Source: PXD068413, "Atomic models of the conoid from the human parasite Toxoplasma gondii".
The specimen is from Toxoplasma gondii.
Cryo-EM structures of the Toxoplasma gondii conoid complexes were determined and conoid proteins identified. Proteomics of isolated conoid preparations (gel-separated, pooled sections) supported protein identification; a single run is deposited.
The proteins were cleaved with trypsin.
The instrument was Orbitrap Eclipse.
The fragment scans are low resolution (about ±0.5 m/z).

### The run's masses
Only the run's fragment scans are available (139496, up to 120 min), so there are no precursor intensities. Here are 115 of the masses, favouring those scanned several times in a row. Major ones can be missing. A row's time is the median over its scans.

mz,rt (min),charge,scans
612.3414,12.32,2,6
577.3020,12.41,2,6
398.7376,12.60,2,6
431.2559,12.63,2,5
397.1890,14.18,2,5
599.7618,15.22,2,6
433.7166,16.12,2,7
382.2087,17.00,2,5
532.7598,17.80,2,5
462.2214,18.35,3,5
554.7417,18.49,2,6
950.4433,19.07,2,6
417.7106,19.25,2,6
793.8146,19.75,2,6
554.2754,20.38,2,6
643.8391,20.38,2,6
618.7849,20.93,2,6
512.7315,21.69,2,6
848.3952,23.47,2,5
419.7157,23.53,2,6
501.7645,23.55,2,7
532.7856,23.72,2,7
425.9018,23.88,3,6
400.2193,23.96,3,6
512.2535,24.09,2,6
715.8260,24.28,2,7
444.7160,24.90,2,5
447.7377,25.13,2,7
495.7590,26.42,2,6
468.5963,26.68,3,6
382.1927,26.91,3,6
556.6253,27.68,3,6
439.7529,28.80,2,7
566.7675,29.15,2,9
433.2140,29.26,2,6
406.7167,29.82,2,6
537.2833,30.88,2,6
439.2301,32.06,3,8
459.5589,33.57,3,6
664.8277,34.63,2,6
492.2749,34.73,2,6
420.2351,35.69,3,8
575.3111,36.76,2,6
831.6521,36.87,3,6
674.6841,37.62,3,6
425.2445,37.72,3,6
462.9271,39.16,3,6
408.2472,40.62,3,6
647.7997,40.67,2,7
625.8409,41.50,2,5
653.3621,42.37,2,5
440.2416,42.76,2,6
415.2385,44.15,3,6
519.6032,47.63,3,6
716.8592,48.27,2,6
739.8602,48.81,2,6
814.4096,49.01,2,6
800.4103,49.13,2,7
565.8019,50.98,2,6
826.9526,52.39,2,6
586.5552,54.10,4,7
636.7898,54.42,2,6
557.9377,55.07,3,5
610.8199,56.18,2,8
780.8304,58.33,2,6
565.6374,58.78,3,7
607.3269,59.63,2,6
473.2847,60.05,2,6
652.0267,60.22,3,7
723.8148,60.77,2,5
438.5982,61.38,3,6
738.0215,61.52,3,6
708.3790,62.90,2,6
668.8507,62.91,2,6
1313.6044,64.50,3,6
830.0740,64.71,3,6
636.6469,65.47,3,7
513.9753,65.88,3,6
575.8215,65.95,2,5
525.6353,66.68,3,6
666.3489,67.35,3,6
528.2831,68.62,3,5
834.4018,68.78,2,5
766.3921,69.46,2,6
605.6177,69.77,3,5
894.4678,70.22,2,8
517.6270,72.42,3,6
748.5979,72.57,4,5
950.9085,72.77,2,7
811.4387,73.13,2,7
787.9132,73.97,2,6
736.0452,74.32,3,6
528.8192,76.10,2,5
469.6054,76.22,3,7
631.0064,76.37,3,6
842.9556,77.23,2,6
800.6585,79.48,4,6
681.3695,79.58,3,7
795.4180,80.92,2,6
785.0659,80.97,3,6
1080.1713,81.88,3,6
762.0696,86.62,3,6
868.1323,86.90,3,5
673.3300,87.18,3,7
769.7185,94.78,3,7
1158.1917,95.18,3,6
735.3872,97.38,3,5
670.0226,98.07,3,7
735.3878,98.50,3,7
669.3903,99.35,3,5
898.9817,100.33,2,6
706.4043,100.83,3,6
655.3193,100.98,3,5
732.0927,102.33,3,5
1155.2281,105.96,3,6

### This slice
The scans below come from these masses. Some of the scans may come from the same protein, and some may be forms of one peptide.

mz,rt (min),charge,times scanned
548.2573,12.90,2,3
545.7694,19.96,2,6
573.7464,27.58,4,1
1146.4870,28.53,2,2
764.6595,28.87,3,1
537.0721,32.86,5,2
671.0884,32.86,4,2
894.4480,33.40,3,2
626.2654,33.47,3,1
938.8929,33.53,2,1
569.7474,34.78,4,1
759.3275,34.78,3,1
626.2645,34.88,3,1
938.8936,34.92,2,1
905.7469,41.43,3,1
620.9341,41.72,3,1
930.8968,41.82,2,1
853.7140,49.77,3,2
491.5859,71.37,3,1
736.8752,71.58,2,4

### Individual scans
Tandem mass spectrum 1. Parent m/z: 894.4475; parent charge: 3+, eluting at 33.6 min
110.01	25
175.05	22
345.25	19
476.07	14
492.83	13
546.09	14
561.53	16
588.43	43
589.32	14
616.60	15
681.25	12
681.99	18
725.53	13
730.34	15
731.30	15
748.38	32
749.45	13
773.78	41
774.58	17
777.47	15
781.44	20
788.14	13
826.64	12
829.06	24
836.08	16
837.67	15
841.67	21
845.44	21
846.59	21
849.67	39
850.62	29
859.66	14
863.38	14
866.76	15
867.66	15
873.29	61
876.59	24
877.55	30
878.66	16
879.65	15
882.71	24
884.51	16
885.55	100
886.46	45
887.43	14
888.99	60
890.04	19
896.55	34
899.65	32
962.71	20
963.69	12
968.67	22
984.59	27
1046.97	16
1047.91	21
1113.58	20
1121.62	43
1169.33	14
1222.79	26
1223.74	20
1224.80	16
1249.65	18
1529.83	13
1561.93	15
Matches:
1) STRPPPSVGAASNPLQHVHC(cam)PSAASR	very likely
Protein: Uncharacterized protein (TGME49_258090, S8GBZ2)
Fragment ions:
345.25 → b3
476.07 → b10^2+
492.83 → y9^2+
561.53 → y10^2+
588.43 → y6
589.32 → y6 13C
681.99 → y12^2+
730.34 → y13^2+ or y7-H2O
748.38 → y7
749.45 → y7 13C
849.67 → b17^2+
866.76 → y16^2+
885.55 → y8
886.46 → y8 13C
984.59 → y9
1047.91 → b20^2+
1121.62 → y10
1169.33 → y23^2+
1222.79 → b13
1223.74 → b13 13C
1249.65 → y11

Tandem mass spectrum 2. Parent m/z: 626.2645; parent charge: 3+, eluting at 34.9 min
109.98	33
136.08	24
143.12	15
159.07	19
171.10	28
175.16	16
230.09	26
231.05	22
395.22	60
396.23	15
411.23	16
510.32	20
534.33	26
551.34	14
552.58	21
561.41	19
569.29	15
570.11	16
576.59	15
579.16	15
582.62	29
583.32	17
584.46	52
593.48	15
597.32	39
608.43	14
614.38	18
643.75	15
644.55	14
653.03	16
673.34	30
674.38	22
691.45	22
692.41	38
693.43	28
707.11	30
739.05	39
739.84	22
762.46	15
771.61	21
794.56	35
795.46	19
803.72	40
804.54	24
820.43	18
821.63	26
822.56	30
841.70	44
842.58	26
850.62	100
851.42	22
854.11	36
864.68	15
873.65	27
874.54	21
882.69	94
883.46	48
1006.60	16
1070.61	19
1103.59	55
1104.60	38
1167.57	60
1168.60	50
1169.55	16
Matches:
1) LGTEGDHPSYM(ox)YDGYR	near certain
Protein: Uncharacterized protein (TGME49_258090, S8GBZ2)
Fragment ions:
109.98 → immonium H
136.08 → immonium Y
143.12 → a2
171.10 → b2
175.16 → y1
395.22 → y3
396.23 → y3 13C
510.32 → y4
584.46 → y9^2+
653.03 → y10^2+
673.34 → y5
692.41 → b7-H2O
739.05 → y12^2+
803.72 → y13^2+
820.43 → y6
854.11 → y14^2+
882.69 → y15^2+
1070.61 → y8
1167.57 → y9
1168.60 → y9 13C

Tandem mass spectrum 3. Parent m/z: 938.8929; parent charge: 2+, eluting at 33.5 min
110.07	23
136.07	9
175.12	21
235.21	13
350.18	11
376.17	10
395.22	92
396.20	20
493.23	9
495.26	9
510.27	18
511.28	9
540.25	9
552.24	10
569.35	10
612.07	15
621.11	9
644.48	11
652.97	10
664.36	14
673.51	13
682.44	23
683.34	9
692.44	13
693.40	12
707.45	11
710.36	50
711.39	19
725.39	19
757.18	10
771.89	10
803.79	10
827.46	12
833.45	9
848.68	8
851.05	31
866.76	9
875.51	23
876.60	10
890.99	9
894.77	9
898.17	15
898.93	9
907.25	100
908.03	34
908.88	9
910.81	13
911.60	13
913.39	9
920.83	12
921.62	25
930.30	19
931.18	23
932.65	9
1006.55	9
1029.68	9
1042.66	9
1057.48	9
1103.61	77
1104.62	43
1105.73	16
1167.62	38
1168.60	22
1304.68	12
The same neutral mass as scan 2, at another charge. Recurring here: scan 2's y1, y3, y4, y9 and y10^2+.
Matches:
1) LGTEGDHPSYM(ox)YDGYR	near certain
Protein: Uncharacterized protein (TGME49_258090, S8GBZ2)
Fragment ions:
110.07 → immonium H
136.07 → immonium Y
175.12 → y1
395.22 → y3
396.20 → y3 13C
493.23 → y4-NH3
510.27 → y4
652.97 → y10^2+
682.44 → a7
692.44 → b7-H2O
710.36 → b7
711.39 → b7 13C
1057.48 → b10
1167.62 → y9
1168.60 → y9 13C
1304.68 → y10

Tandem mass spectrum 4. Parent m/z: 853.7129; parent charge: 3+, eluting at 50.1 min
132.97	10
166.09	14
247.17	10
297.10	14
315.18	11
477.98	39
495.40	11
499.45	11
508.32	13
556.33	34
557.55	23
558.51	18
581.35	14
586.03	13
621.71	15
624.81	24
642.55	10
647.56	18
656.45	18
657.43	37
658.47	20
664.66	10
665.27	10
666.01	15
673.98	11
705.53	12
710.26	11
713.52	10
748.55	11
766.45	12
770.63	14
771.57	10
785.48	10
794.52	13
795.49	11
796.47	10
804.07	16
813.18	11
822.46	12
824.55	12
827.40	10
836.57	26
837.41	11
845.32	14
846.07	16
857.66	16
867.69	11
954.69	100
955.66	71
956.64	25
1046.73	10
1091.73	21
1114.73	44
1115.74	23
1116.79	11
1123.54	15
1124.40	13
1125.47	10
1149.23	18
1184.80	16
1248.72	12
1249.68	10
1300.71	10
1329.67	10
Matches:
1) QADPM(ox)M(ox)TEHDASVC(cam)PSLTGPLNR	very likely
Protein: Uncharacterized protein (TGME49_258090, S8GBZ2)
Fragment ions:
315.18 → b3
477.98 → y9^2+
499.45 → y4
556.33 → y5
657.43 → y6
658.47 → y6 13C
673.98 → b12^2+
770.63 → y7
794.52 → b14-H2O^2+
857.66 → y8
954.69 → y9
955.66 → y9 13C
1114.73 → y10
1115.74 → y10 13C
1300.71 → y12

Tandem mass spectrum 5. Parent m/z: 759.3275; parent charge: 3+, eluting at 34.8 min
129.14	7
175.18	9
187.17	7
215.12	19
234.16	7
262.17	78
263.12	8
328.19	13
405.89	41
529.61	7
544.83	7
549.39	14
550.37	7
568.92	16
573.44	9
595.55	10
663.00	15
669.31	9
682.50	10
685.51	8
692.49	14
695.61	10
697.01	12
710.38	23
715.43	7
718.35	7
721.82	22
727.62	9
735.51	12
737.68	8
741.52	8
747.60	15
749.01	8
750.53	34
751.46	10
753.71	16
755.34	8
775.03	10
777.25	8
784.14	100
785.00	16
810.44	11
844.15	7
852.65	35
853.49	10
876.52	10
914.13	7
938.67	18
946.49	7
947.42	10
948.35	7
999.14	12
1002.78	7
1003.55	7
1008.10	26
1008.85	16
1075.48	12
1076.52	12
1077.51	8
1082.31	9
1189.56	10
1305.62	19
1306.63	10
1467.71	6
Compared with scan 2, this peptide measures about 399.19 Da heavier. Recurring here: scan 2's y1. Moved by the same mass, divided by the ion's charge: scan 2's y9^2+ to 784.14 (y13^2+ here), y10^2+ to 852.65 (y14^2+ here), y12^2+ to 938.67 (y16^2+ here), y15^2+ to 1082.31 (y19^2+ here).
Matches:
1) LGTEGDHPSYMYDGYRGDSR	near certain
Protein: Uncharacterized protein (TGME49_258090, S8GBZ2)
Fragment ions:
175.18 → y1
262.17 → y2
405.89 → y7^2+
529.61 → b10^2+
544.83 → y9^2+
568.92 → y14^3+
573.44 → b6
669.31 → y17^3+
710.38 → b7
721.82 → y19^3+
735.51 → y12^2+
775.03 → y13-H2O^2+
784.14 → y13^2+
810.44 → y7
852.65 → y14^2+
876.52 → b9-H2O
938.67 → y16^2+
999.14 → b18-H2O^2+
1002.78 → y17^2+
1008.10 → b18^2+
1082.31 → y19^2+

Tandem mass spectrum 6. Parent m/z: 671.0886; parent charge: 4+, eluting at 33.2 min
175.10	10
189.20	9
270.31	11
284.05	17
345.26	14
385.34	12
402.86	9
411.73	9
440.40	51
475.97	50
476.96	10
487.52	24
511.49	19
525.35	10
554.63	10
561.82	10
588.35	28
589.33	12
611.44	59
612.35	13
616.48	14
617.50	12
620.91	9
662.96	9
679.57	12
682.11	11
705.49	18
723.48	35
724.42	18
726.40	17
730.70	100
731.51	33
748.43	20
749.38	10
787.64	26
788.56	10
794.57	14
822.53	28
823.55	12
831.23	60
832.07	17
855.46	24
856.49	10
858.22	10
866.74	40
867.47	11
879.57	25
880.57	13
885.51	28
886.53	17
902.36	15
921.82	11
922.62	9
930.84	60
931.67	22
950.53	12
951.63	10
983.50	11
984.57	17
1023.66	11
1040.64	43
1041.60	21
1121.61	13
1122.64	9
The same neutral mass as scan 1, at another charge and at about the same time. Recurring here: that scan's b10^2+, y6, y7, y8, y9, y10, y12^2+ and y16^2+.
Matches:
1) STRPPPSVGAASNPLQHVHC(cam)PSAASR	near certain
Protein: Uncharacterized protein (TGME49_258090, S8GBZ2)
Fragment ions:
175.10 → y1
189.20 → b2
270.31 → b5^2+
345.26 → b3
440.40 → b9^2+
475.97 → b10^2+
511.49 → b11^2+
588.35 → y6
589.33 → y6 13C
682.11 → y12^2+
705.49 → b7-H2O
723.48 → b7
724.42 → b7 13C
730.70 → y13^2+
748.43 → y7
749.38 → y7 13C
787.64 → y14^2+
794.57 → a8
822.53 → b8
823.55 → b8 13C
831.23 → y15^2+
866.74 → y16^2+
867.47 → y8-H2O
879.57 → b9
880.57 → b9 13C
885.51 → y8
886.53 → y8 13C
902.36 → y17^2+
930.84 → y18^2+
950.53 → b10
984.57 → y9
1023.66 → y20^2+
1121.61 → y10
1122.64 → y10 13C

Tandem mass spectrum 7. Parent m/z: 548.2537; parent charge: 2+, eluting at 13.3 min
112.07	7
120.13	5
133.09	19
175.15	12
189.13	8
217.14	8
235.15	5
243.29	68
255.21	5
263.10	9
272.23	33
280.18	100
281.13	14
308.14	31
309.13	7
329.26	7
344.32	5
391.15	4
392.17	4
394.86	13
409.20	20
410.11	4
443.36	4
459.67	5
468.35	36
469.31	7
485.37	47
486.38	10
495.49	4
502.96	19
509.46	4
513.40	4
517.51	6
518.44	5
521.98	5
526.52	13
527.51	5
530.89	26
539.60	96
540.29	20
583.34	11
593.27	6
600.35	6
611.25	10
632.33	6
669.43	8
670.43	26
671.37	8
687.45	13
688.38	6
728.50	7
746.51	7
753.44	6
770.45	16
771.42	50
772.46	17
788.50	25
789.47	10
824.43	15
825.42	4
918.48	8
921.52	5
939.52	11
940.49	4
Matches:
1) C(cam)FTSDGRPR	near certain
Protein: Uncharacterized protein (TGME49_258090, S8GBZ2)
Fragment ions:
120.13 → immonium F
133.09 → a1
175.15 → y1
243.29 → y4^2+
255.21 → y2-NH3
272.23 → y2
280.18 → a2
308.14 → b2
344.32 → y6^2+
391.15 → b3-H2O
394.86 → y7^2+
409.20 → b3
410.11 → b3 13C
468.35 → y8^2+ or y4-NH3
485.37 → y4
486.38 → y4 13C
539.60 → parent-H2O^2+
583.34 → y5-NH3
593.27 → b5-H2O
600.35 → y5
611.25 → b5
669.43 → y6-H2O
670.43 → y6-NH3
671.37 → y6-NH3 13C
687.45 → y6
688.38 → y6 13C
770.45 → y7-H2O
771.42 → y7-NH3
772.46 → y7-NH3 13C
788.50 → y7
789.47 → y7 13C
824.43 → b7
825.42 → b7 13C
918.48 → y8-NH3
921.52 → b8

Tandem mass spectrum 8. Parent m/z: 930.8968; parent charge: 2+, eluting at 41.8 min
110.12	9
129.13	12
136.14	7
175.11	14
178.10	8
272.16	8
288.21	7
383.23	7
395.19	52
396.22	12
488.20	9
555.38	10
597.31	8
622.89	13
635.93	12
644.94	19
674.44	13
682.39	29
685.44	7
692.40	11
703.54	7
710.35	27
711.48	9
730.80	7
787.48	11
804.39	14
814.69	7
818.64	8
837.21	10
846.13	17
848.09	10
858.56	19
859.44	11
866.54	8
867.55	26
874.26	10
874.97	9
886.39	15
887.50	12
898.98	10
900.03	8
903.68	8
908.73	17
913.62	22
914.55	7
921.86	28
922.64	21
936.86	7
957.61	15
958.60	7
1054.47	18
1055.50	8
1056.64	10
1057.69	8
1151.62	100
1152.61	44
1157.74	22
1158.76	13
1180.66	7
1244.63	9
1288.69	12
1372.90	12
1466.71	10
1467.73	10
Compared with scan 3, this peptide measures about 15.99 Da lighter. The peaks in common include scan 3's b7, y1 and y3. Moved by the same mass, divided by the ion's charge: scan 3's y9 to 1151.62, y10 to 1288.69, y10^2+ to 644.94.
Matches:
1) LGTEGDHPSYMYDGYR	near certain
Protein: Uncharacterized protein (TGME49_258090, S8GBZ2)
Fragment ions:
110.12 → immonium H
136.14 → immonium Y
175.11 → y1
272.16 → b3
383.23 → b4-H2O
395.19 → y3
396.22 → y3 13C
555.38 → b6-H2O
635.93 → y10-H2O^2+
644.94 → y10^2+
682.39 → a7
692.40 → b7-H2O
710.35 → b7
711.48 → b7 13C
730.80 → y12^2+
804.39 → y6
846.13 → y14^2+
921.86 → parent-H2O^2+
1054.47 → y8
1055.50 → y8 13C
1151.62 → y9
1152.61 → y9 13C
1288.69 → y10
1466.71 → b13
1467.73 → b13 13C

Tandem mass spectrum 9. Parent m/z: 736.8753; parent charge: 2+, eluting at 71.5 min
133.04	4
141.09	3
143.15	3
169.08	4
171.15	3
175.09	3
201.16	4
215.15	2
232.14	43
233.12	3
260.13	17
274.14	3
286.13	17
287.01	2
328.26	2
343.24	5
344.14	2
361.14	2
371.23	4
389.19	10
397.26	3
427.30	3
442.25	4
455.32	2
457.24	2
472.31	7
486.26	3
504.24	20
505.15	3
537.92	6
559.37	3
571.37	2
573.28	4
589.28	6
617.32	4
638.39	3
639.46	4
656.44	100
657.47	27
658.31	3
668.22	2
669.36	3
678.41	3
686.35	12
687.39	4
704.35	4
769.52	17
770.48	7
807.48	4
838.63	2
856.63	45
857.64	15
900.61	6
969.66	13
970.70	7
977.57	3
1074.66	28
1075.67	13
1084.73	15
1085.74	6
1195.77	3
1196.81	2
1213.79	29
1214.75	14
Matches:
1) C(cam)VEDLSIPSPLSR	near certain
Protein: Uncharacterized protein (TGME49_258090, S8GBZ2)
Fragment ions:
133.04 → a1
175.09 → y1
232.14 → a2
260.13 → b2
361.14 → a3
371.23 → b3-H2O
389.19 → b3
455.32 → y4-NH3
472.31 → y4
486.26 → b4-H2O
504.24 → b4
505.15 → b4 13C
559.37 → y5
589.28 → a5
617.32 → b5
638.39 → y6-H2O
639.46 → y6-NH3
656.44 → y6
657.47 → y6 13C
686.35 → b6-H2O
687.39 → b6-H2O 13C
704.35 → b6
769.52 → y7
770.48 → y7 13C
838.63 → y8-H2O
856.63 → y8
857.64 → y8 13C
969.66 → y9
970.70 → y9 13C
1084.73 → y10
1085.74 → y10 13C
1195.77 → y11-H2O
1196.81 → y11-H2O 13C
1213.79 → y11
1214.75 → y11 13C

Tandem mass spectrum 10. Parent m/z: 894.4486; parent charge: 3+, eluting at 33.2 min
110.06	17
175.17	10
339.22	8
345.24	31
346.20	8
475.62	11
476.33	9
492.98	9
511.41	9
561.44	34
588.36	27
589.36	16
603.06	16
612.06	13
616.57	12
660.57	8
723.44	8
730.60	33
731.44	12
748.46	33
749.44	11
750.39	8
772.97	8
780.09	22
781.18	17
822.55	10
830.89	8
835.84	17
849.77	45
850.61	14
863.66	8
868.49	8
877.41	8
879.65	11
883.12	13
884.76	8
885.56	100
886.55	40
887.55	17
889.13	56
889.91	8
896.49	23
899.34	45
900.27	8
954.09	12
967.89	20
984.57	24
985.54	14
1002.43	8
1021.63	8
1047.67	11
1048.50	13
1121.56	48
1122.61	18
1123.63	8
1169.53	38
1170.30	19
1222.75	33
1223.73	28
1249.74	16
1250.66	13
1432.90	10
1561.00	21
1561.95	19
Same neutral mass as scan 6, in a different charge state and at about the same time. The peaks in common include scan 6's b9, y1, y6, y7, y8, y9, y10 and y13^2+.
Matches:
1) STRPPPSVGAASNPLQHVHC(cam)PSAASR	near certain
Protein: Uncharacterized protein (TGME49_258090, S8GBZ2)
Fragment ions:
110.06 → immonium H
175.17 → y1
345.24 → b3
492.98 → y9^2+
511.41 → b11^2+ or a5
561.44 → y10^2+
588.36 → y6
603.06 → b13-H2O^2+
612.06 → b13^2+
660.57 → b14^2+
723.44 → b7
730.60 → y13^2+
748.46 → y7
749.44 → y7 13C
780.09 → y23^3+
822.55 → b8
849.77 → b17^2+
868.49 → y8-NH3
879.65 → b9
885.56 → y8
886.55 → y8 13C
899.34 → b18^2+
967.89 → b19^2+
984.57 → y9
985.54 → y9 13C
1021.63 → b11
1047.67 → b20^2+
1121.56 → y10
1122.61 → y10 13C
1169.53 → y23^2+
1222.75 → b13
1223.73 → b13 13C
1249.74 → y11
1250.66 → y11 13C
1432.90 → b15
1561.00 → b16
1561.95 → b16 13C

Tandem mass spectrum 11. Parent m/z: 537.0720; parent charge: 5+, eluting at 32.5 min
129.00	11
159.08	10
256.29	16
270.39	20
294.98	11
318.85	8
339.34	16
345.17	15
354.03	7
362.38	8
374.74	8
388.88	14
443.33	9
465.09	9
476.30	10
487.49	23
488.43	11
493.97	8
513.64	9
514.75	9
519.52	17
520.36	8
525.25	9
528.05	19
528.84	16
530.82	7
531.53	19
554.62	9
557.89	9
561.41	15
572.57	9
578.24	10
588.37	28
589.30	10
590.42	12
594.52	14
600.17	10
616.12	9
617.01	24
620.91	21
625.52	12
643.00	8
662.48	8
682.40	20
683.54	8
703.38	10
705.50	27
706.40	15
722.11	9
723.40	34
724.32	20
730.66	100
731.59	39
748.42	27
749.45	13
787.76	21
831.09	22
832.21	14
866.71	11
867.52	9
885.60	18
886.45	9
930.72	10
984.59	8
Same neutral mass as scan 10, at another charge. The peaks in common include that scan's b3, b7, y6, y7, y8, y9 and y13^2+.
Matches:
1) STRPPPSVGAASNPLQHVHC(cam)PSAASR	near certain
Protein: Uncharacterized protein (TGME49_258090, S8GBZ2)
Fragment ions:
270.39 → b5^2+
318.85 → b6^2+
345.17 → b3
362.38 → b7^2+
374.74 → y7^2+
443.33 → y8^2+
588.37 → y6
589.30 → y6 13C
625.52 → y11^2+
723.40 → b7
724.32 → b7 13C
730.66 → y13^2+
748.42 → y7
749.45 → y7 13C
787.76 → y14^2+
831.09 → y15^2+
866.71 → y16^2+
885.60 → y8
886.45 → y8 13C
930.72 → y18^2+
984.59 → y9

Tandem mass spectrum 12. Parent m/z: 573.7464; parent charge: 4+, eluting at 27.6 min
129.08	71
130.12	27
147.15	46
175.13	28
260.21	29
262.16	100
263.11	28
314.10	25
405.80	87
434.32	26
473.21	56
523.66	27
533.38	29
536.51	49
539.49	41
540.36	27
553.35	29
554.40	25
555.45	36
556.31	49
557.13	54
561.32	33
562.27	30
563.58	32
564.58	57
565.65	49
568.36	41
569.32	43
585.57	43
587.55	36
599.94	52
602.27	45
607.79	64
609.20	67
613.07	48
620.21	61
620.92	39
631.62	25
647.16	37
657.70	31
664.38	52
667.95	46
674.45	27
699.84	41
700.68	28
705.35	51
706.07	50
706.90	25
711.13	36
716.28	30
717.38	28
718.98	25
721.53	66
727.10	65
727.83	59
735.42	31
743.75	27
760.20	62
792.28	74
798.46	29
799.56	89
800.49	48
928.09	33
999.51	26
Relative to scan 5, this peptide measures about 16.00 Da heavier. The peaks in common include that scan's y1 and y2. Shifted by that mass, divided by the ion's charge: that scan's y12^2+ to 743.75, y17^3+ to 674.45, y19^3+ to 727.10.
Matches:
1) LGTEGDHPSYM(ox)YDGYRGDSR	near certain
Protein: Uncharacterized protein (TGME49_258090, S8GBZ2)
Fragment ions:
175.13 → y1
262.16 → y2
434.32 → y4
569.32 → parent-H2O^4+
631.62 → y16^3+
674.45 → y17^3+
699.84 → y11^2+
727.10 → y19^3+
743.75 → y12^2+

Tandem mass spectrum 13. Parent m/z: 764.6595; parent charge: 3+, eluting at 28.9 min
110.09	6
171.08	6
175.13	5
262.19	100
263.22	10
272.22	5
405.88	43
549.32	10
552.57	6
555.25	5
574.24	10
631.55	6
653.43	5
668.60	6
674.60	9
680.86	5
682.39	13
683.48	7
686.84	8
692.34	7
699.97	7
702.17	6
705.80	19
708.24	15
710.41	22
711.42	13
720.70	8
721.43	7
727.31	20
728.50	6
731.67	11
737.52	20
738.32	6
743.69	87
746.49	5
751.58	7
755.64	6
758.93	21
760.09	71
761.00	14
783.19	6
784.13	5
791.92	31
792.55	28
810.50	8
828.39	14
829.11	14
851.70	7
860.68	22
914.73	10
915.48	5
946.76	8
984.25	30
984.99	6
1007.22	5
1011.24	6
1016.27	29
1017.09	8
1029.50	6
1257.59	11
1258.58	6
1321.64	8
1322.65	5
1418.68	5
The same neutral mass as scan 12, at another charge. Recurring here: scan 12's y1, y2, y11^2+, y12^2+, y16^3+, y17^3+ and y19^3+.
Matches:
1) LGTEGDHPSYM(ox)YDGYRGDSR	near certain
Protein: Uncharacterized protein (TGME49_258090, S8GBZ2)
Fragment ions:
110.09 → immonium H
171.08 → b2
175.13 → y1
262.19 → y2
272.22 → b3
405.88 → y7^2+
555.25 → b6-H2O
574.24 → y14^3+
631.55 → y16^3+
674.60 → y17^3+
682.39 → a7
692.34 → b7-H2O
699.97 → y11^2+
708.24 → y18^3+
710.41 → b7
711.42 → b7 13C
727.31 → y19^3+
743.69 → y12^2+
758.93 → parent-H2O^3+
791.92 → y13^2+
810.50 → y7
860.68 → y14^2+
946.76 → y16^2+
1011.24 → y17^2+
1016.27 → b18^2+

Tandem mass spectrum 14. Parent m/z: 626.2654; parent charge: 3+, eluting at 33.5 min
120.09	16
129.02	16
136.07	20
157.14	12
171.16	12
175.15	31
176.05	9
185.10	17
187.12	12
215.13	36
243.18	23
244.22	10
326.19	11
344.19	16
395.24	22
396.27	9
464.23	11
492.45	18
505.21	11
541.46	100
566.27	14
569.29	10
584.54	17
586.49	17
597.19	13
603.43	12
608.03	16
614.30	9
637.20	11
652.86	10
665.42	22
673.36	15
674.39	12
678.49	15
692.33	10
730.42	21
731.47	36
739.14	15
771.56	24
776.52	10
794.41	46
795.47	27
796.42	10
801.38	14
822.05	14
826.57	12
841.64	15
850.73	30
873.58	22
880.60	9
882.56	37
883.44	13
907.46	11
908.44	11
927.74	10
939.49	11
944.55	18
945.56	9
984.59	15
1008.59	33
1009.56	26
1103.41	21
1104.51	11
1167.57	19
Same precursor as scan 2. Recurring here: that scan's y1, y3, y5, y9, y9^2+, y10^2+, y12^2+ and y15^2+.
Matches:
1) LGTEGDHPSYM(ox)YDGYR	near certain
Protein: Uncharacterized protein (TGME49_258090, S8GBZ2)
Fragment ions:
136.07 → immonium Y
157.14 → y1-H2O
171.16 → b2
175.15 → y1
395.24 → y3
584.54 → y9^2+
652.86 → y10^2+
673.36 → y5
692.33 → b7-H2O
739.14 → y12^2+
794.41 → y13-H2O^2+
882.56 → y15^2+
1167.57 → y9

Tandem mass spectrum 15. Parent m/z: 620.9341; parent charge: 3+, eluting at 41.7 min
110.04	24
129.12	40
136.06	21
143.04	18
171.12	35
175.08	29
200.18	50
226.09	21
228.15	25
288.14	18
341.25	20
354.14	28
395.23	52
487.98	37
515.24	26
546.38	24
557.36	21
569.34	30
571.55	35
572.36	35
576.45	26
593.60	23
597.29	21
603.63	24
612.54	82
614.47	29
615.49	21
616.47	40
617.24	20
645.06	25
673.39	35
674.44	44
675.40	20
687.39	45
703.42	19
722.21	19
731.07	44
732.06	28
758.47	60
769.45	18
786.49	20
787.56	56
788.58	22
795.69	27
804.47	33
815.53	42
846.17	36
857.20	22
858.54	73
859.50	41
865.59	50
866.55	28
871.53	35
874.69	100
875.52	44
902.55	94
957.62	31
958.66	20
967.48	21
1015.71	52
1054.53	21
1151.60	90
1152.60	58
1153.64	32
Same neutral mass as scan 8, in a different charge state and at about the same time. The peaks in common include scan 8's y1, y3, y6, y8, y9, y10^2+, y12^2+ and y14^2+.
Matches:
1) LGTEGDHPSYMYDGYR	near certain
Protein: Uncharacterized protein (TGME49_258090, S8GBZ2)
Fragment ions:
110.04 → immonium H
136.06 → immonium Y
143.04 → a2
171.12 → b2
175.08 → y1
395.23 → y3
576.45 → y9^2+
645.06 → y10^2+
673.39 → y5
731.07 → y12^2+
786.49 → y13-H2O^2+ or y6-H2O
795.69 → y13^2+
804.47 → y6
846.17 → y14^2+
874.69 → y15^2+
967.48 → y7
1054.53 → y8
1151.60 → y9
1152.60 → y9 13C

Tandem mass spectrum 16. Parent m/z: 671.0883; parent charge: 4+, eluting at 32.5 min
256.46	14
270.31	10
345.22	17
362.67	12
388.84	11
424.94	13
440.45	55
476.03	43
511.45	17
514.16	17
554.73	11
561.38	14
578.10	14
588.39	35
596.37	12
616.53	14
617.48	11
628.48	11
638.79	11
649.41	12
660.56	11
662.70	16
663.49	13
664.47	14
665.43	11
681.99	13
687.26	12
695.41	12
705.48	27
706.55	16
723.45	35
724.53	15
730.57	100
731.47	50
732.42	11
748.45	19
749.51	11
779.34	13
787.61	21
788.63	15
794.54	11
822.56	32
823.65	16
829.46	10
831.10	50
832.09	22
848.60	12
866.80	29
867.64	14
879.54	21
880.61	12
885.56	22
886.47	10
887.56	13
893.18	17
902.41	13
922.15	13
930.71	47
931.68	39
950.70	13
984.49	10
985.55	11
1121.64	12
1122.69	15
Same neutral mass as scan 10, at another charge. Recurring here: scan 10's b9, b14^2+, y6, y7, y8, y9, y10 and y13^2+.
Matches:
1) STRPPPSVGAASNPLQHVHC(cam)PSAASR	near certain
Protein: Uncharacterized protein (TGME49_258090, S8GBZ2)
Fragment ions:
270.31 → b5^2+
345.22 → b3
440.45 → b9^2+
476.03 → b10^2+
511.45 → b11^2+ or a5
588.39 → y6
660.56 → b14^2+
681.99 → y12^2+
695.41 → a7
705.48 → b7-H2O
706.55 → b7-H2O 13C
723.45 → b7
724.53 → b7 13C
730.57 → y13^2+
748.45 → y7
749.51 → y7 13C
787.61 → y14^2+
794.54 → a8
822.56 → b8
823.65 → b8 13C
831.10 → y15^2+
866.80 → y16^2+
879.54 → b9
880.61 → b9 13C
885.56 → y8
886.47 → y8 13C
930.71 → y18^2+
950.70 → b10
984.49 → y9
1121.64 → y10

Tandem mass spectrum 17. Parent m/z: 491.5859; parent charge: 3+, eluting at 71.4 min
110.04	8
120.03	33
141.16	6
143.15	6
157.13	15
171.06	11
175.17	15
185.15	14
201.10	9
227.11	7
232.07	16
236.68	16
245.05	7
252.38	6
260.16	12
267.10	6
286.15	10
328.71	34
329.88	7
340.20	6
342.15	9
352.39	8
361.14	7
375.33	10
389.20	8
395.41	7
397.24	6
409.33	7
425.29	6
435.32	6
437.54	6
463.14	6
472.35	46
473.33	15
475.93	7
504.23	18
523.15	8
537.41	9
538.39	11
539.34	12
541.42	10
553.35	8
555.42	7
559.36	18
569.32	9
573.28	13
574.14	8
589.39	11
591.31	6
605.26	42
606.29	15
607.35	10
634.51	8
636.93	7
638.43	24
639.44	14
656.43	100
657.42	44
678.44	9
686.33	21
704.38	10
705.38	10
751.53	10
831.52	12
Same neutral mass as scan 9, at another charge and at about the same time. Shared peaks include that scan's b2, b3, b4, b6, y1, y4, y5 and y6.
Matches:
1) C(cam)VEDLSIPSPLSR	very likely
Protein: Uncharacterized protein (TGME49_258090, S8GBZ2)
Fragment ions:
157.13 → y1-H2O
175.17 → y1
232.07 → a2
236.68 → y4^2+
260.16 → b2
328.71 → y6^2+
361.14 → a3
375.33 → y3
389.20 → b3
409.33 → b7^2+
472.35 → y4
473.33 → y4 13C
504.23 → b4
559.36 → y5
638.43 → y6-H2O
656.43 → y6
657.42 → y6 13C
686.33 → b6-H2O
704.38 → b6
751.53 → y7-H2O

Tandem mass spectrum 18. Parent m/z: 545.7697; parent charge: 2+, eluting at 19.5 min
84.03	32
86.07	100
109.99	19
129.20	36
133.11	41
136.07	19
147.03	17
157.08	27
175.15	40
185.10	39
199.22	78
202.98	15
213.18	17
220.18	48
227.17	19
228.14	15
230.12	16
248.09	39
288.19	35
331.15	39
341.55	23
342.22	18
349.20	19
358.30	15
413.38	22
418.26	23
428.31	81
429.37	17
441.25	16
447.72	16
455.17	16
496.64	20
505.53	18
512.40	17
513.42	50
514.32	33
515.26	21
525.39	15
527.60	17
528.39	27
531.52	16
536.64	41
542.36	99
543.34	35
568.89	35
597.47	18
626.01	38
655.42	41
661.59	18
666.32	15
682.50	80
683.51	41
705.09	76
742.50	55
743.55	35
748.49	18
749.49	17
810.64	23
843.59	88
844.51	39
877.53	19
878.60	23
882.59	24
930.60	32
Matches:
1) C(cam)STSINPVGR	near certain
Protein: Uncharacterized protein (TGME49_258090, S8GBZ2)
Fragment ions:
86.07 → immonium L/I
133.11 → a1
157.08 → y1-H2O
175.15 → y1
220.18 → a2
230.12 → b2-H2O
248.09 → b2
331.15 → y3 or b3-H2O
349.20 → b3
418.26 → b4-H2O
428.31 → y4
429.37 → y4 13C
536.64 → parent-H2O^2+
542.36 → y5
543.34 → y5 13C
655.42 → y6
742.50 → y7
743.55 → y7 13C
843.59 → y8
844.51 → y8 13C
930.60 → y9

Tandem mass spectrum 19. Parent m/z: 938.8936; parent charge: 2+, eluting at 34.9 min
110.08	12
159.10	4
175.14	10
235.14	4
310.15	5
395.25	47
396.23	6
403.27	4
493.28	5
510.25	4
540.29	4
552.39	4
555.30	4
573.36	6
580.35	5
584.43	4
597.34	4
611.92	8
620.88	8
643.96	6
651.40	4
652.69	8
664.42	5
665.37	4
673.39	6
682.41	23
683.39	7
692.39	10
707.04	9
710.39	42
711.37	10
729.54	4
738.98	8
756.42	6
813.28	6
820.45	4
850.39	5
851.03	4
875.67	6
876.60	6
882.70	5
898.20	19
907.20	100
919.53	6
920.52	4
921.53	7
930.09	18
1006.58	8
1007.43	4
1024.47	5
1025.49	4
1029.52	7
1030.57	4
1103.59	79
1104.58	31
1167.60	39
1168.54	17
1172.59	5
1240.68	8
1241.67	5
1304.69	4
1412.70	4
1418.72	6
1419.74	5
The same neutral mass as scan 2, at another charge and at about the same time. The peaks in common include scan 2's y1, y3, y4, y5, y6, y9, y9^2+ and y12^2+.
Matches:
1) LGTEGDHPSYM(ox)YDGYR	near certain
Protein: Uncharacterized protein (TGME49_258090, S8GBZ2)
Fragment ions:
110.08 → immonium H
175.14 → y1
395.25 → y3
396.23 → y3 13C
493.28 → y4-NH3
510.25 → y4
555.30 → b6-H2O
573.36 → b6
584.43 → y9^2+
673.39 → y5
682.41 → a7
692.39 → b7-H2O
710.39 → b7
711.37 → b7 13C
738.98 → y12^2+
820.45 → y6
930.09 → parent-H2O^2+
1029.52 → a10
1167.60 → y9
1168.54 → y9 13C
1304.69 → y10

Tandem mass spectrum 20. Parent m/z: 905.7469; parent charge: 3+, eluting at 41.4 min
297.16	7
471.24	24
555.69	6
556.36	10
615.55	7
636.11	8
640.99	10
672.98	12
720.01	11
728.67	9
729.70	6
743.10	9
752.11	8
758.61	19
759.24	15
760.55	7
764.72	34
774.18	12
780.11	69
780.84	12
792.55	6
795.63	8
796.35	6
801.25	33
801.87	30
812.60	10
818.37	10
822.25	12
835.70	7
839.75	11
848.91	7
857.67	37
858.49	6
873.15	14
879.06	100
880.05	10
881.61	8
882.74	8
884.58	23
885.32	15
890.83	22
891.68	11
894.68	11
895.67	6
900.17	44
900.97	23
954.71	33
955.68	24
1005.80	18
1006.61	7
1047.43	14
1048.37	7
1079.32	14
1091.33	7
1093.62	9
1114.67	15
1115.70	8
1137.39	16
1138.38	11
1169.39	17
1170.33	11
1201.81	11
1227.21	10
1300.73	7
Matches:
1) QADPM(ox)M(ox)TEHDASVC(cam)PSLTGPLNRR	very likely
Protein: Uncharacterized protein (TGME49_258090, S8GBZ2)
Fragment ions:
297.16 → b3-H2O
555.69 → y10^2+
636.11 → y11^2+
720.01 → y19^3+ or y13-H2O^2+
764.72 → y14^2+
796.35 → y7-NH3
801.25 → y21^3+
822.25 → y15^2+
839.75 → y22^3+
881.61 → y16-H2O^2+
890.83 → y16^2+
900.17 → parent-H2O^3+
954.71 → y17^2+
1005.80 → y18^2+
1079.32 → y19^2+ or b20^2+
1093.62 → y10-NH3

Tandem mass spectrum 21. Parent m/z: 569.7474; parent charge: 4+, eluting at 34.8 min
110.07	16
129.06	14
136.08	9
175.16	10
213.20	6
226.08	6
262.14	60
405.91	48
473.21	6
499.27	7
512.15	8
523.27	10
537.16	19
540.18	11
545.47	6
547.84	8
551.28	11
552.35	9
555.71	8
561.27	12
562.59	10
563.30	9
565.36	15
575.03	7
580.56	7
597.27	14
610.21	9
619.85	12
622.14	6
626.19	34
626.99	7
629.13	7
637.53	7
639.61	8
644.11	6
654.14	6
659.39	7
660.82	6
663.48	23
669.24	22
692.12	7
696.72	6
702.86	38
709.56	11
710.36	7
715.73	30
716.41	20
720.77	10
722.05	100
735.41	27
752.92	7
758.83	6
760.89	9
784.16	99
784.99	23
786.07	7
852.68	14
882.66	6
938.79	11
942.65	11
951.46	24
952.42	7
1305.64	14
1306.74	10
Same neutral mass as scan 5, in a different charge state and at about the same time. The peaks in common include scan 5's y1, y2, y7^2+, y13^2+, y14^2+, y16^2+, y17^3+ and y19^3+.
Matches:
1) LGTEGDHPSYMYDGYRGDSR	near certain
Protein: Uncharacterized protein (TGME49_258090, S8GBZ2)
Fragment ions:
110.07 → immonium H
136.08 → immonium Y
175.16 → y1
262.14 → y2
405.91 → y7^2+
523.27 → y13^3+
565.36 → parent-H2O^4+
610.21 → y10^2+
626.19 → y16^3+
669.24 → y17^3+
702.86 → y18^3+
722.05 → y19^3+
735.41 → y12^2+ or y6-H2O
784.16 → y13^2+
852.68 → y14^2+
938.79 → y16^2+

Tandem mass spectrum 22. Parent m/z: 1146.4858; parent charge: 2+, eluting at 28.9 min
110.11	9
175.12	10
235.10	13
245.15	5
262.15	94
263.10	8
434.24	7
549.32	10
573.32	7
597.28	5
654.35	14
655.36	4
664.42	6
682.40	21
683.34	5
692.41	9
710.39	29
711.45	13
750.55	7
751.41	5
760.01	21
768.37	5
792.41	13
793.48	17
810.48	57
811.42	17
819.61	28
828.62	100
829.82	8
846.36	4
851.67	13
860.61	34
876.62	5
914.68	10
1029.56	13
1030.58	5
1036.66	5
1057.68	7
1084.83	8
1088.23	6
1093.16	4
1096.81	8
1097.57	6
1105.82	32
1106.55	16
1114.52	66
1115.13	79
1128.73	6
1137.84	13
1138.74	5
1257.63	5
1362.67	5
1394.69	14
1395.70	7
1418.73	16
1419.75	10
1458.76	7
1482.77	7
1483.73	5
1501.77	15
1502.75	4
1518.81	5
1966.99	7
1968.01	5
The same neutral mass as scan 13, in a different charge state and at about the same time. The peaks in common include scan 13's b7, y1, y2, y7 and y14^2+.
Matches:
1) LGTEGDHPSYM(ox)YDGYRGDSR	very likely
Protein: Uncharacterized protein (TGME49_258090, S8GBZ2)
Fragment ions:
110.11 → immonium H
175.12 → y1
245.15 → y2-NH3
262.15 → y2
434.24 → y4
682.40 → a7
692.41 → b7-H2O
710.39 → b7
711.45 → b7 13C
793.48 → y7-NH3
810.48 → y7
811.42 → y7 13C
851.67 → y14-H2O^2+ or b15^2+
860.61 → y14^2+
876.62 → b9-H2O
1029.56 → a10
1057.68 → b10
1137.84 → parent-H2O^2+
1482.77 → b13
1483.73 → b13 13C

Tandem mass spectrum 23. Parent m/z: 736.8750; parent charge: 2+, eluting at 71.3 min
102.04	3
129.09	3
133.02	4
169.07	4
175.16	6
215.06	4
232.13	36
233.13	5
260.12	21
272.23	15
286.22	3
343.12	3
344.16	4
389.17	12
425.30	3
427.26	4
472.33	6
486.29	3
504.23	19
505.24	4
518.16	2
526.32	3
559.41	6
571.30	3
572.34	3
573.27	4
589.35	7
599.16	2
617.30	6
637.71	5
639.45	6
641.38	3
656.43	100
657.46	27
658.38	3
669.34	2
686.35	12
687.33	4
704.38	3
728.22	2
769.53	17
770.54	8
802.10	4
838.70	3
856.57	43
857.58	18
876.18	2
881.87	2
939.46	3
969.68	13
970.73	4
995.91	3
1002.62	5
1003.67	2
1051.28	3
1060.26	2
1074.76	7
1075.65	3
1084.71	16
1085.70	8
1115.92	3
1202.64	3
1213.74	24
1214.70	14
Same neutral mass as scan 17, at another charge and at about the same time. The peaks in common include scan 17's b2, b3, b4, b6, y1, y4, y5 and y6.
Matches:
1) C(cam)VEDLSIPSPLSR	near certain
Protein: Uncharacterized protein (TGME49_258090, S8GBZ2)
Fragment ions:
133.02 → a1
175.16 → y1
232.13 → a2
260.12 → b2
389.17 → b3
472.33 → y4
486.29 → b4-H2O
504.23 → b4
505.24 → b4 13C
559.41 → y5
589.35 → a5
617.30 → b5
639.45 → y6-NH3
656.43 → y6
657.46 → y6 13C
686.35 → b6-H2O
687.33 → b6-H2O 13C
704.38 → b6
769.53 → y7
770.54 → y7 13C
856.57 → y8
857.58 → y8 13C
969.68 → y9
970.73 → y9 13C
1084.71 → y10
1085.70 → y10 13C
1213.74 → y11
1214.70 → y11 13C

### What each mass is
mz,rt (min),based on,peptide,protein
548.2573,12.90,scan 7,C(cam)FTSDGRPR,Uncharacterized protein (S8GBZ2)
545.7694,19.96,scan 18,C(cam)STSINPVGR,Uncharacterized protein (S8GBZ2)
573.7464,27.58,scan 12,LGTEGDHPSYM(ox)YDGYRGDSR,Uncharacterized protein (S8GBZ2)
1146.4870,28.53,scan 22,LGTEGDHPSYM(ox)YDGYRGDSR,Uncharacterized protein (S8GBZ2)
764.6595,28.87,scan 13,LGTEGDHPSYM(ox)YDGYRGDSR,Uncharacterized protein (S8GBZ2)
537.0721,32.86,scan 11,STRPPPSVGAASNPLQHVHC(cam)PSAASR,Uncharacterized protein (S8GBZ2)
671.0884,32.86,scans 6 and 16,STRPPPSVGAASNPLQHVHC(cam)PSAASR,Uncharacterized protein (S8GBZ2)
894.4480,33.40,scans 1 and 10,STRPPPSVGAASNPLQHVHC(cam)PSAASR,Uncharacterized protein (S8GBZ2)
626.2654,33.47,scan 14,LGTEGDHPSYM(ox)YDGYR,Uncharacterized protein (S8GBZ2)
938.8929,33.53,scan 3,LGTEGDHPSYM(ox)YDGYR,Uncharacterized protein (S8GBZ2)
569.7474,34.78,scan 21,LGTEGDHPSYMYDGYRGDSR,Uncharacterized protein (S8GBZ2)
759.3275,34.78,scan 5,LGTEGDHPSYMYDGYRGDSR,Uncharacterized protein (S8GBZ2)
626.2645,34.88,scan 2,LGTEGDHPSYM(ox)YDGYR,Uncharacterized protein (S8GBZ2)
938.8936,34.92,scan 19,LGTEGDHPSYM(ox)YDGYR,Uncharacterized protein (S8GBZ2)
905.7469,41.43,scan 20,QADPM(ox)M(ox)TEHDASVC(cam)PSLTGPLNRR,Uncharacterized protein (S8GBZ2)
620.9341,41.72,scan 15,LGTEGDHPSYMYDGYR,Uncharacterized protein (S8GBZ2)
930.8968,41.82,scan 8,LGTEGDHPSYMYDGYR,Uncharacterized protein (S8GBZ2)
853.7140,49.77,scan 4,QADPM(ox)M(ox)TEHDASVC(cam)PSLTGPLNR,Uncharacterized protein (S8GBZ2)
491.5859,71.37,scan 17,C(cam)VEDLSIPSPLSR,Uncharacterized protein (S8GBZ2)
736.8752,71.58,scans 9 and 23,C(cam)VEDLSIPSPLSR,Uncharacterized protein (S8GBZ2)

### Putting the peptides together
- Scans 1, 2, 3, 4, 5, 6, 7, 8, 9, 10, 11, 12, 13, 14, 15, 16, 17, 18, 19, 20, 21, 22 and 23: 8 peptides of Uncharacterized protein (TGME49_258090, S8GBZ2). These scans cover residues 737-782 and 799-854 of its 954 residues.